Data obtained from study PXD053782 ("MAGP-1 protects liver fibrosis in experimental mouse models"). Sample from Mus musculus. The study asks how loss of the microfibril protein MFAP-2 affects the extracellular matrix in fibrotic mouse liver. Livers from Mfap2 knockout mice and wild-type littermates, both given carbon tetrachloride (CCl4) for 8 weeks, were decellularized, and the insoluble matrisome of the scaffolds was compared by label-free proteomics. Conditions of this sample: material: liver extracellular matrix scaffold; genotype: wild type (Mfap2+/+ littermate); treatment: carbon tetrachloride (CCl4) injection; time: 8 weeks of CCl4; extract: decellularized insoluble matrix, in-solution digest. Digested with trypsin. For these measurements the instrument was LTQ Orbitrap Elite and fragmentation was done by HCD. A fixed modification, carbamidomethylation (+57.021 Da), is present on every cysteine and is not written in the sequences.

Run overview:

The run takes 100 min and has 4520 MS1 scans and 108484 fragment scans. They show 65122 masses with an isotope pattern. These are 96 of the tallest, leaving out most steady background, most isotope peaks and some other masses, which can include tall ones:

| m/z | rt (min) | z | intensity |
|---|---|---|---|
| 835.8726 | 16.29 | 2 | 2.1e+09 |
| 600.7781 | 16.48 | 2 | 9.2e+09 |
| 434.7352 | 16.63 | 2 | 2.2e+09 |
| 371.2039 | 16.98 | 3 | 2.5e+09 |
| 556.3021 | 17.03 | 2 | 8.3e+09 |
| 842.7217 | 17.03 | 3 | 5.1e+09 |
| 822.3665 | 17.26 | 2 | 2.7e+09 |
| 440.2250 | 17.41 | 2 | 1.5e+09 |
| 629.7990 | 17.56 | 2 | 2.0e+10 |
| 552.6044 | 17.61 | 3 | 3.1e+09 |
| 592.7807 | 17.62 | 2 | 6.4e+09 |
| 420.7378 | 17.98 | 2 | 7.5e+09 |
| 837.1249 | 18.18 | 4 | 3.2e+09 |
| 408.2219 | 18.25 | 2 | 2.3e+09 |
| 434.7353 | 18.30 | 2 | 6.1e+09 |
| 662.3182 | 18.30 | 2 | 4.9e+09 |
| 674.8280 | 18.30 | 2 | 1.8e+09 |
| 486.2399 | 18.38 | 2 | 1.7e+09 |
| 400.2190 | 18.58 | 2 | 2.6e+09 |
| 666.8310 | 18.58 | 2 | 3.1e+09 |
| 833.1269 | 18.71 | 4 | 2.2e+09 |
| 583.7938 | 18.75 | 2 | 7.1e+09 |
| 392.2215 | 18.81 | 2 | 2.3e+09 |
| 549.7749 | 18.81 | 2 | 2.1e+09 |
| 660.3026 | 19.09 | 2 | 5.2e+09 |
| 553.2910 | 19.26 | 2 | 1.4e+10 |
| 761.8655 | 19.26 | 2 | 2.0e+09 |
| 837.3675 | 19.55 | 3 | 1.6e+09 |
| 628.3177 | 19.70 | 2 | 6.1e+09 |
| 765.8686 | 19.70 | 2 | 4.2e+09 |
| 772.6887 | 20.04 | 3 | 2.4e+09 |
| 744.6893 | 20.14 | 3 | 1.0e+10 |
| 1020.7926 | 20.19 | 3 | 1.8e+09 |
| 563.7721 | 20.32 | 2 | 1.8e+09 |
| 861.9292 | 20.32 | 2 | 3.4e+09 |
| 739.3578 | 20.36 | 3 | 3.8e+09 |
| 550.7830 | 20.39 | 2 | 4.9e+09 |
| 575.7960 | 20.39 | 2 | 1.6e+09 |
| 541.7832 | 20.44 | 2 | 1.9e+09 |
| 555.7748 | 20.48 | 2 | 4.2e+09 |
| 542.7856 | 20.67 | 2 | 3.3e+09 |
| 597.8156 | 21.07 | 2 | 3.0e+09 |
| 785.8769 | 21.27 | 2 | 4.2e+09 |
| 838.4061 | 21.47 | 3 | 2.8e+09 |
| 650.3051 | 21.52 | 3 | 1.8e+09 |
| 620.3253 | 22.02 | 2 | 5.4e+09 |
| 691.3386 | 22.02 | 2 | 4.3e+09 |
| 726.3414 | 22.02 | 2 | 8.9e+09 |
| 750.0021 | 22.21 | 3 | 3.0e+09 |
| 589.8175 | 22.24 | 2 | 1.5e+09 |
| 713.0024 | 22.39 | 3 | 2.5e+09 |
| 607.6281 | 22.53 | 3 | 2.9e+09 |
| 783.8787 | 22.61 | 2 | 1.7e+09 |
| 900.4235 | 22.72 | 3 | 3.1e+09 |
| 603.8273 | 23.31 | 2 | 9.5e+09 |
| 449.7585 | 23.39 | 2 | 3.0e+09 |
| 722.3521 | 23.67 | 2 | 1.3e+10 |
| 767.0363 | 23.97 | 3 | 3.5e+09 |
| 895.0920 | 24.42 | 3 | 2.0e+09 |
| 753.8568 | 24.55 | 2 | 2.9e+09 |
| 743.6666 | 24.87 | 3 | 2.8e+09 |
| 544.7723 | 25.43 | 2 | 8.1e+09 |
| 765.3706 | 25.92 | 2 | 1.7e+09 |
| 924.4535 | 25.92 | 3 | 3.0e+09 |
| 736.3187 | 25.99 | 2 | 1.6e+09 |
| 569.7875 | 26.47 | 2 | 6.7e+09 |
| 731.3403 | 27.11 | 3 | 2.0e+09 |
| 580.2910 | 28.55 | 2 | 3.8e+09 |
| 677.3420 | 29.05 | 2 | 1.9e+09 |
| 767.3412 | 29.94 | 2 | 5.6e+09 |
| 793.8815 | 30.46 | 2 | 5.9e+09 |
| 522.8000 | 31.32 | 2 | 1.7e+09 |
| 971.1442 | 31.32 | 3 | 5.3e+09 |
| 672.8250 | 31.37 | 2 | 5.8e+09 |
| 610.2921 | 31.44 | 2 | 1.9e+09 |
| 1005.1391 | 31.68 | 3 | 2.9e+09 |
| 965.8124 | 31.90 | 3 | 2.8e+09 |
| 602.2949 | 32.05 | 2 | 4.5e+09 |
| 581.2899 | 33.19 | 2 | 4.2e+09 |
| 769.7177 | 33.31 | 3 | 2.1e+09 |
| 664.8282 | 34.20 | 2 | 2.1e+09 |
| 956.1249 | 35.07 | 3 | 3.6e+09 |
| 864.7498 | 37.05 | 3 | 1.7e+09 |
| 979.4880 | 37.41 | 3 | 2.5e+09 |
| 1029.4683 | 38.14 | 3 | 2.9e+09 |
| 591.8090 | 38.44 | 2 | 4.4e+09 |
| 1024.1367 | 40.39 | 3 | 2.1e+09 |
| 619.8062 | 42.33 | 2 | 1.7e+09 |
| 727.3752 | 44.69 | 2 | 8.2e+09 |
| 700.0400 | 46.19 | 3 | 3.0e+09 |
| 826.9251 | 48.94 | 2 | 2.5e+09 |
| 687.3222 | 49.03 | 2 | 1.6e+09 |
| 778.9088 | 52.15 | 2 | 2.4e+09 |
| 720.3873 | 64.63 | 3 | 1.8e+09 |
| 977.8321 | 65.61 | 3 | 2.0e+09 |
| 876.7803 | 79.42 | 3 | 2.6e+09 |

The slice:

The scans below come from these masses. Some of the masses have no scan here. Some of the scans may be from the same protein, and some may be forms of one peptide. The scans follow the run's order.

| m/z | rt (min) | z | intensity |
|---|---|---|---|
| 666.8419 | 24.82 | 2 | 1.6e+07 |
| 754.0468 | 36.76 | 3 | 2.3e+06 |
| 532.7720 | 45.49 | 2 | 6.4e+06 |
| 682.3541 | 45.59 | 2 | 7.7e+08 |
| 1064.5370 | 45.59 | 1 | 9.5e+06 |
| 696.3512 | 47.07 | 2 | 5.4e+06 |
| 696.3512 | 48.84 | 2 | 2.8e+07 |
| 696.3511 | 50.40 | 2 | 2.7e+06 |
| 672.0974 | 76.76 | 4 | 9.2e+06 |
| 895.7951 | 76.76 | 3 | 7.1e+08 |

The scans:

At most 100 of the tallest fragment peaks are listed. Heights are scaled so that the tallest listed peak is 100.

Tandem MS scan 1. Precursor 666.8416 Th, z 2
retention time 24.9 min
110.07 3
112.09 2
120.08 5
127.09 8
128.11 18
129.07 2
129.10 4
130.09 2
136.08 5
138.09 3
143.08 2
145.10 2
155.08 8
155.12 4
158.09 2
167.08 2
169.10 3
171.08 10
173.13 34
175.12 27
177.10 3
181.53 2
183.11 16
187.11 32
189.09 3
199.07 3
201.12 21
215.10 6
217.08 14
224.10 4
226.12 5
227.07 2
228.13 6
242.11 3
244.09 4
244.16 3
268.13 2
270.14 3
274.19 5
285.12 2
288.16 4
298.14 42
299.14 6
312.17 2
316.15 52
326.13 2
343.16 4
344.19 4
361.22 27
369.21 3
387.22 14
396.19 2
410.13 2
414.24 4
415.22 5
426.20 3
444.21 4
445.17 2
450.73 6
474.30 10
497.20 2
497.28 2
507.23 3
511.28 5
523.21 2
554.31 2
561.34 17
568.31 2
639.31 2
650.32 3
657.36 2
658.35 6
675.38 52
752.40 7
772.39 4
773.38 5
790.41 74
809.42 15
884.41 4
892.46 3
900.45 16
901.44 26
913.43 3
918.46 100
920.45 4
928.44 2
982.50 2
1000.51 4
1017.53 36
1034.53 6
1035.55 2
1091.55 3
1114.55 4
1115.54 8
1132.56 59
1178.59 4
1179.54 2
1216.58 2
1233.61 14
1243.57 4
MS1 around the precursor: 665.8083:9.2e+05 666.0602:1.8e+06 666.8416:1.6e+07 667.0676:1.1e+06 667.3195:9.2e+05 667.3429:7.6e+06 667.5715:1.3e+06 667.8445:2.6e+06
Identified fragments: R-NH3 immonium (112.09), y1-NH3+ (158.09), int. SV-H2O (169.10), a2+ (173.13), y1+ (175.12), b2-H2O+ (183.11), int. SV (187.11), int. TD-CO (189.09), int. TD-H2O (199.07), b2+ (201.12), int. DV (215.10), int. TD (217.08), int. VQ (228.13), int. QD (244.09), y2+ (274.19), a3+ (288.16), b3-H2O+ (298.14), b3+ (316.15), int. DVQ (343.16), y3-NH3+ (344.19), y3+ (361.22), a4+ (387.22), b4+ (415.22), int. TDVQ (444.21), y8-H2O++ (450.73), y4+ (474.30), y5+ (561.34), y6-H2O+ (657.36), y6-NH3+ (658.35), y6+ (675.38), y7-H2O+ (772.39), y7-NH3+ (773.38), y7+ (790.41), y8-H2O+ (900.45), y8-NH3+ (901.44), y8+ (918.46), y9-NH3+ (1000.51), y9+ (1017.53), y10-H2O+ (1114.55), y10-NH3+ (1115.54), y10+ (1132.56), y11-NH3+ (1216.58), y11+ (1233.61)
Shortlist:
* VTDVQDNSISVR (high)
From: Fibronectin (Fn1, P11276)

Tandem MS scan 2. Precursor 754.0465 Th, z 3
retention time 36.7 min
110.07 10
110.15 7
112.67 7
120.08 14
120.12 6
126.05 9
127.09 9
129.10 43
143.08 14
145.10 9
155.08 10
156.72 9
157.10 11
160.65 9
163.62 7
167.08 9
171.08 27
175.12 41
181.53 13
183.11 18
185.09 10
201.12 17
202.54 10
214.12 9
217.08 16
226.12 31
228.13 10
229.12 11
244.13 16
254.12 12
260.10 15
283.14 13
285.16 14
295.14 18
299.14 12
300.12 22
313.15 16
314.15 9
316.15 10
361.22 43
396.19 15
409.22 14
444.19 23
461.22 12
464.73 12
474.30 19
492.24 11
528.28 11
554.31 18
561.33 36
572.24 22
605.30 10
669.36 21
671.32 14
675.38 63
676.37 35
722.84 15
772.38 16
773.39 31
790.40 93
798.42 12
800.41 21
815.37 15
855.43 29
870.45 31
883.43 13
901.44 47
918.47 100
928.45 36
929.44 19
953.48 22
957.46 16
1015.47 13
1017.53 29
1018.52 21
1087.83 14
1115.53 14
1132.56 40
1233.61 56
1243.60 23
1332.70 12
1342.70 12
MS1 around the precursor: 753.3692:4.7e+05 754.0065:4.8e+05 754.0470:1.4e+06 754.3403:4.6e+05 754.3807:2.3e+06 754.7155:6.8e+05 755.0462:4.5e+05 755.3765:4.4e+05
Compared with scan 1, the neutral mass is about 927.45 Da heavier. Recurring here: that scan's y4+, y5+, y6+, y7+, y8+, y9+, y10+ and y11+. Moved by the same mass: that scan's b3+ to 1243.60 (b11+ here).
Identified fragments: int. PS-CO (157.10), int. PS-H2O (167.08), y1+ (175.12), int. PS (185.09), a2+ (201.12), int. TD (217.08), int. QV (228.13), b2+ (229.12), int. DK (244.13), int. QM (260.10), int. PSQ-H2O (295.14), int. PSQ (313.15), int. VTD (316.15), y3+ (361.22), int. PSQM (444.19), b8++ (464.73), y4+ (474.30), y5+ (561.33), b6+ (669.36), int. PSQMQV (671.32), y6+ (675.38), y7+ (790.40), y8-NH3+ (901.44), y8+ (918.47), b8+ (928.45), y9+ (1017.53), y10-NH3+ (1115.53), y10+ (1132.56), y11+ (1233.61), b11+ (1243.60)
Shortlist:
* IDKPSQMQVTDVQDNSISVR (high)
From: Fibronectin (Fn1, P11276)

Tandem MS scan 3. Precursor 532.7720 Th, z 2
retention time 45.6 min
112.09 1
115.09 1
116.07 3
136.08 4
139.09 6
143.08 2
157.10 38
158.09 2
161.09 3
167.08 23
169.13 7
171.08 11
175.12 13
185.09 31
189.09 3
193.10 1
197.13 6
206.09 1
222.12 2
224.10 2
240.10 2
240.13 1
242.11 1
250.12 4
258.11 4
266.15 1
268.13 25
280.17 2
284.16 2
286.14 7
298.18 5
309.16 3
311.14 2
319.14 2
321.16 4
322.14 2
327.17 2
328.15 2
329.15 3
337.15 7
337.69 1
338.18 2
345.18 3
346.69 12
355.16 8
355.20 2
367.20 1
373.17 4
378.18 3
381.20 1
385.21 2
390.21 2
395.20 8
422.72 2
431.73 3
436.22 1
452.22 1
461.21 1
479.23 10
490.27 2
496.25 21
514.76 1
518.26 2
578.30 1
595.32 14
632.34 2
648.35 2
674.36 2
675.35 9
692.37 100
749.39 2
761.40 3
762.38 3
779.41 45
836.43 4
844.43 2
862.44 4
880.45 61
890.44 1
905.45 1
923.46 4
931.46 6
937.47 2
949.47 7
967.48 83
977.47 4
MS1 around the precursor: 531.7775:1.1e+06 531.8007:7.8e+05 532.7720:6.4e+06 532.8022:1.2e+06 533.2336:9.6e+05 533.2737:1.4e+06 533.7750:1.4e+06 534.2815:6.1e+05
Identified fragments: R-NH3 immonium (112.09), Y immonium (136.08), a2+ (157.10), y1-NH3+ (158.09), int. ST-CO (161.09), b2-H2O+ (167.08), int. PV-CO (169.13), int. ST-H2O (171.08), y1+ (175.12), b2+ (185.09), int. ST (189.09), int. PV (197.13), int. SPV-H2O (266.15), b3-H2O+ (268.13), int. PVT-H2O (280.17), int. SPV (284.16), b3+ (286.14), int. PVT (298.18), y2-NH3+ (321.16), int. TGY (322.14), y6-H2O++ (337.69), y2+ (338.18), a4+ (345.18), y6++ (346.69), b4-H2O+ (355.16), int. PVTG (355.20), b4+ (373.17), y3-NH3+ (378.18), y7-H2O++ (381.20), int. TSPV (385.21), y7++ (390.21), y3+ (395.20), y8-H2O++ (431.73), y4-NH3+ (479.23), y4+ (496.25), int. PVTGY (518.26), y5-NH3+ (578.30), y5+ (595.32), y6-H2O+ (674.36), y6-NH3+ (675.35), y6+ (692.37), y7-H2O+ (761.40), y7-NH3+ (762.38), y7+ (779.41), y8-H2O+ (862.44), y8+ (880.45), y9-H2O+ (949.47), y9+ (967.48)
Shortlist:
* PSTSPVTGYR (high)
From: Fibronectin (Fn1, P11276)

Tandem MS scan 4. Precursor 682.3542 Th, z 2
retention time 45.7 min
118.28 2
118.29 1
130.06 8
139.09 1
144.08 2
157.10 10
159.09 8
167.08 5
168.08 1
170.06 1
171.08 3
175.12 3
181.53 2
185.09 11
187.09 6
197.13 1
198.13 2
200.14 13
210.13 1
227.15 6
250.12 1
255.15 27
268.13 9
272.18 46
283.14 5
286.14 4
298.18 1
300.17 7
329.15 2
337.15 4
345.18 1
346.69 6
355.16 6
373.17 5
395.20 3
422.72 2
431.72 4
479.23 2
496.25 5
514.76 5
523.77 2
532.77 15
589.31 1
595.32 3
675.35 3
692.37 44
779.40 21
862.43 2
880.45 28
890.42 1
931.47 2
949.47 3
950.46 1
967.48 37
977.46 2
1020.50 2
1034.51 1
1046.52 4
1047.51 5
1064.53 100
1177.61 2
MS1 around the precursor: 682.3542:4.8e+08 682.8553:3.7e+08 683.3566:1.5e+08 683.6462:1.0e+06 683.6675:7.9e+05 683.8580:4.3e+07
Against scan 3, the neutral mass is about 299.16 Da heavier. The peaks in common include scan 3's y3+, y4+, y5+, y6+, y6++, y7+, y8+ and y9+.
Identified fragments: int. PS-CO (157.10), W immonium (159.09), int. PS-H2O (167.08), y1+ (175.12), int. PS (185.09), int. PV (197.13), int. PST-H2O (268.13), a2+ (272.18), int. PST (286.14), int. LPS (298.18), b2+ (300.17), y6++ (346.69), int. PSTS (373.17), y3+ (395.20), y8-H2O++ (431.72), y4-NH3+ (479.23), y4+ (496.25), y10-H2O++ (523.77), y10++ (532.77), y11++ (589.31), y5+ (595.32), y6-NH3+ (675.35), y6+ (692.37), y7+ (779.40), y8+ (880.45), y9-H2O+ (949.47), y9-NH3+ (950.46), y9+ (967.48), y10-H2O+ (1046.52), y10-NH3+ (1047.51), y10+ (1064.53)
Shortlist:
* WLPSTSPVTGYR (high)
From: Fibronectin (Fn1, P11276)

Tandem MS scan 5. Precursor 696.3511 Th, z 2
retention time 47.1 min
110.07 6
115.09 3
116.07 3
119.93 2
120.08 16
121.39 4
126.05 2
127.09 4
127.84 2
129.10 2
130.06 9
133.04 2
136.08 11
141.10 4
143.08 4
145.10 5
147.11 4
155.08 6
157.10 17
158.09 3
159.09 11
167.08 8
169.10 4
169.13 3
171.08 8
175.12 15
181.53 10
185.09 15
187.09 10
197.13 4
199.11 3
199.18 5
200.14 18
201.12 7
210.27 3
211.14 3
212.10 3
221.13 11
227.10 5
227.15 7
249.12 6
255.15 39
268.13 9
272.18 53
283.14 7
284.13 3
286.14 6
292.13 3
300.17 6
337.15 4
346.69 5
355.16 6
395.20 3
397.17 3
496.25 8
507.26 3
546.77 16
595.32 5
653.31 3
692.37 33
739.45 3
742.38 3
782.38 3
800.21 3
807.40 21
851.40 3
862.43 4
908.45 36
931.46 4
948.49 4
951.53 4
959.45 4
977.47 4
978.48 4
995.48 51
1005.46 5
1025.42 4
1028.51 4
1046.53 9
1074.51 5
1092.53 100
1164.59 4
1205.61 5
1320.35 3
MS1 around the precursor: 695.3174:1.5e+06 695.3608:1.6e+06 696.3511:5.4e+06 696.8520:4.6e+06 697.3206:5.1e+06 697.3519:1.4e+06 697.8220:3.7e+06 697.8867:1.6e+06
Relative to scan 4, the neutral mass is about 27.99 Da heavier. The peaks in common include that scan's b2+, y1+, y3+, y4+, y5+, y6+ and y6++. Shifted by that mass, divided by the ion's charge: that scan's y7+ to 807.40, y8+ to 908.45, y9+ to 995.48, y10+ to 1092.53, y10++ to 546.77.
Identified fragments: Y immonium (136.08), int. PS-CO (157.10), y1-NH3+ (158.09), W immonium (159.09), int. PS-H2O (167.08), int. PV-CO (169.13), y1+ (175.12), int. PS (185.09), int. PV (197.13), int. VT (201.12), int. LP (211.14), int. PST-H2O (268.13), a2+ (272.18), int. PST (286.14), b2+ (300.17), y6++ (346.69), y3+ (395.20), y4+ (496.25), y10++ (546.77), y5+ (595.32), y6+ (692.37), y7+ (807.40), y8+ (908.45), y9-H2O+ (977.47), y9-H2O+ isotope (978.48), y9+ (995.48), y10-H2O+ (1074.51), y10+ (1092.53), y11+ (1205.61)
Shortlist:
* WLPSTS[Formyl]PVTGYR (fairly high)
From: Fibronectin (Fn1, P11276)

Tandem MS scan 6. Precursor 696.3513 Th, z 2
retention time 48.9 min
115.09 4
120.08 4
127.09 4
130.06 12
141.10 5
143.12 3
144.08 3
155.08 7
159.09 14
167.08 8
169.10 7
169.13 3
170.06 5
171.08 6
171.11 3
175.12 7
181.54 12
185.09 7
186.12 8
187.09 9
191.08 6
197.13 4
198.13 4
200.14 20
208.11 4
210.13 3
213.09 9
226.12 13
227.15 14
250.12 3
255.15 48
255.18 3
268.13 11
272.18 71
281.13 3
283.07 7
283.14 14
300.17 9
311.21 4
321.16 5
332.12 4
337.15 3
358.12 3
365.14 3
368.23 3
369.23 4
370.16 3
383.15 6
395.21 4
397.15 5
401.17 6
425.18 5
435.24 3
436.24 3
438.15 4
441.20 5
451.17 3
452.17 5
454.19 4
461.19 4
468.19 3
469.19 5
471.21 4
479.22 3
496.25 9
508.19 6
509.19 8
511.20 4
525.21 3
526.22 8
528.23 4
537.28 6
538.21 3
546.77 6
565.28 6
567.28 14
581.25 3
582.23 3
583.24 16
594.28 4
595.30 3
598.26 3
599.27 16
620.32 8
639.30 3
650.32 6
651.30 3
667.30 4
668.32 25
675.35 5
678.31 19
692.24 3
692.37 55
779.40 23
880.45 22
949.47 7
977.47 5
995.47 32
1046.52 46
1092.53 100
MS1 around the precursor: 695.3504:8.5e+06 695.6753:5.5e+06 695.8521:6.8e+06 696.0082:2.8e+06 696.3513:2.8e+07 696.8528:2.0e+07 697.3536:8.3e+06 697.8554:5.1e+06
Same precursor as scan 5, but 2 min later. A modification may sit on another residue here, which would move the fragments between the two sites. Recurring here: scan 5's b2+, y1+, y3+, y4+, y6+, y9+, y10+ and y10++.
Identified fragments: W immonium (159.09), y1+ (175.12), a2+ (272.18), b2+ (300.17), y2-NH3+ (321.16), y3+ (395.21), int. PS[Formyl]TS (401.17), y4-NH3+ (479.22), y4+ (496.25), y10++ (546.77), y6-NH3+ (675.35), y6+ (692.37), y7+ (779.40), y8+ (880.45), y9-H2O+ (977.47), y9+ (995.47), y10+ (1092.53)
Shortlist:
* WLPS[Formyl]TSPVTGYR (fairly high)
From: Fibronectin (Fn1, P11276)

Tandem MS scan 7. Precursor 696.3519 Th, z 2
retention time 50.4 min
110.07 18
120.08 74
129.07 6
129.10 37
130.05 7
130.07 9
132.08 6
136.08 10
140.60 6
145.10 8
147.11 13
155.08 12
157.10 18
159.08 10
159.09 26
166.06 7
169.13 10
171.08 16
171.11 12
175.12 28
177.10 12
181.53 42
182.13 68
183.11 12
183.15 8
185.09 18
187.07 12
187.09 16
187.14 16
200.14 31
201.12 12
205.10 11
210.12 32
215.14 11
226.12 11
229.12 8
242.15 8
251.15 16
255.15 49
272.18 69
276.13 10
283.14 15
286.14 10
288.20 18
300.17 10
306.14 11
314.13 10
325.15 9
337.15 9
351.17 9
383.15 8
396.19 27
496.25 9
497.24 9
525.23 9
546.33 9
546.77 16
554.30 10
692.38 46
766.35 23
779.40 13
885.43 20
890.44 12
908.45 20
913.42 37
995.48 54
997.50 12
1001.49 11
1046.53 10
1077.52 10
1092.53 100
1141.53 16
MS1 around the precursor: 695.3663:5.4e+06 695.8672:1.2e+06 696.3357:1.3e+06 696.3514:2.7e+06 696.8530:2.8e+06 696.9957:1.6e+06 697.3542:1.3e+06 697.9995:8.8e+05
The same precursor as scan 6. A modification may sit on another residue here, which would move the fragments between the two sites. The peaks in common include scan 6's b2+, y1+, y4+, y6+, y7+, y9+, y10+ and y10++.
Identified fragments: Y immonium (136.08), W immonium (159.09), y1+ (175.12), a2+ (272.18), b2+ (300.17), int. PST[Formyl] (314.13), y4+ (496.25), y10++ (546.77), y6+ (692.38), y7+ (779.40), y8-H2O+ (890.44), y8+ (908.45), y9+ (995.48), b9+ (997.50), y10+ (1092.53)
Shortlist:
* WLPST[Formyl]SPVTGYR (medium)
* WLPSTS[Formyl]PVTGYR (very low)
* WLPS[Formyl]TSPVTGYR (very low)
Same sequence; the site is what is uncertain.
From: Fibronectin (Fn1, P11276)

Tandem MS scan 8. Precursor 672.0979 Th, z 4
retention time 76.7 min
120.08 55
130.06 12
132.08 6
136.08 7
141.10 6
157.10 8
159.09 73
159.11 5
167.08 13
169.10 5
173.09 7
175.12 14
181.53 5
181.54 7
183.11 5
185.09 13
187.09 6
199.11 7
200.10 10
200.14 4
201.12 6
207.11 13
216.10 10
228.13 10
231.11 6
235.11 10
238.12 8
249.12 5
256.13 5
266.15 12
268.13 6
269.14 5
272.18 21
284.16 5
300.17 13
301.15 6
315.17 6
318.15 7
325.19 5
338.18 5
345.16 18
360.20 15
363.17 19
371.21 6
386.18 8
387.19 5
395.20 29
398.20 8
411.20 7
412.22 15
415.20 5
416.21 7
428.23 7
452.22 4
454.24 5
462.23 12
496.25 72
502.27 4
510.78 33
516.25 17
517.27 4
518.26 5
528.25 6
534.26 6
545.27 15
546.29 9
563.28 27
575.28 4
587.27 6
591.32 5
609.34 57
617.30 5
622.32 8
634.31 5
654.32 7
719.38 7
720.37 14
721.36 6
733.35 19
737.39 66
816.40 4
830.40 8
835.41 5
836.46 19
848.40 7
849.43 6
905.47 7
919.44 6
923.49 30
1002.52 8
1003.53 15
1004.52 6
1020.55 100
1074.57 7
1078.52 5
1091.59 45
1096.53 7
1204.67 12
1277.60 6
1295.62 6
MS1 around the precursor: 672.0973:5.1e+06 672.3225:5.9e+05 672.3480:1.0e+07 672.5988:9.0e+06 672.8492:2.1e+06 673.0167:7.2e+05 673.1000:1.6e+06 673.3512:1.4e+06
Identified fragments: F immonium (120.08), Y immonium (136.08), int. AP-CO (141.10), int. PS-CO (157.10), W immonium (159.09), int. PS-H2O (167.08), int. AP (169.10), int. TA (173.09), y1+ (175.12), int. VT-H2O (183.11), int. PS (185.09), int. TP (199.11), int. AQ (200.10), int. QV-CO (200.14), int. VT (201.12), a2+ (207.11), int. SQ (216.10), int. QV (228.13), int. FT-H2O (231.11), b2+ (235.11), int. APS-H2O (238.12), int. FT (249.12), int. APS (256.13), int. PSV-H2O (266.15), int. WI-CO (272.18), int. PSV (284.16), int. WI (300.17), int. TAQ (301.15), y2+ (338.18), b3-H2O+ (345.16), y6-H2O++ (360.20), b3+ (363.17), int. WIA (371.21), int. AQW (386.18), y3+ (395.20), int. PSVQ (412.22), int. QWI (428.23), b4+ (462.23), y4+ (496.25), y9++ (510.78), int. PTSFT (534.26), b5-H2O+ (545.27), y10++ (546.29), b5+ (563.28), y5+ (609.34), y6-H2O+ (719.38), y6-NH3+ (720.37), y6+ (737.39), b8-H2O+ (830.40), y7+ (836.46), y8+ (923.49), y9-NH3+ (1003.53), y18-H2O++ (1004.52), y9+ (1020.55), y10-NH3+ (1074.57), b10-H2O+ (1078.52), y10+ (1091.59), b10+ (1096.53), y11+ (1204.67), b12-H2O+ (1277.60), b12+ (1295.62)
Shortlist:
* FSQVTPTSFTAQWIAPSVQLTGYR (high)
From: Fibronectin (Fn1, P11276)

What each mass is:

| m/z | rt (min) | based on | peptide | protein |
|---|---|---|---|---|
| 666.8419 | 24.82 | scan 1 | VTDVQDNSISVR | Fn1 |
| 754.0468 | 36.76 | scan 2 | IDKPSQMQVTDVQDNSISVR | Fn1 |
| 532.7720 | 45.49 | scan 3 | PSTSPVTGYR | Fn1 |
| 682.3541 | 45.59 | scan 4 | WLPSTSPVTGYR | Fn1 |
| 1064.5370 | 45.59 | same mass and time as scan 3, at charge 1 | PSTSPVTGYR | Fn1 |
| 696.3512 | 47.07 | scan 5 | WLPSTS[Formyl]PVTGYR | Fn1 |
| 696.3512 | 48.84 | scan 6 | WLPS[Formyl]TSPVTGYR | Fn1 |
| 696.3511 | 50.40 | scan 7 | WLPST[Formyl]SPVTGYR (site uncertain) | Fn1 |
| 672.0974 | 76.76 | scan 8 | FSQVTPTSFTAQWIAPSVQLTGYR | Fn1 |
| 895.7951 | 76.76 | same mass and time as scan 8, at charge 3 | FSQVTPTSFTAQWIAPSVQLTGYR | Fn1 |

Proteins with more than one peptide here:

- Scans 1, 2, 3, 4, 5, 6, 7 and 8: 5 peptides of Fibronectin (Fn1, P11276). These scans cover residues 1632-1663 and 1820-1843 of its 2477 residues.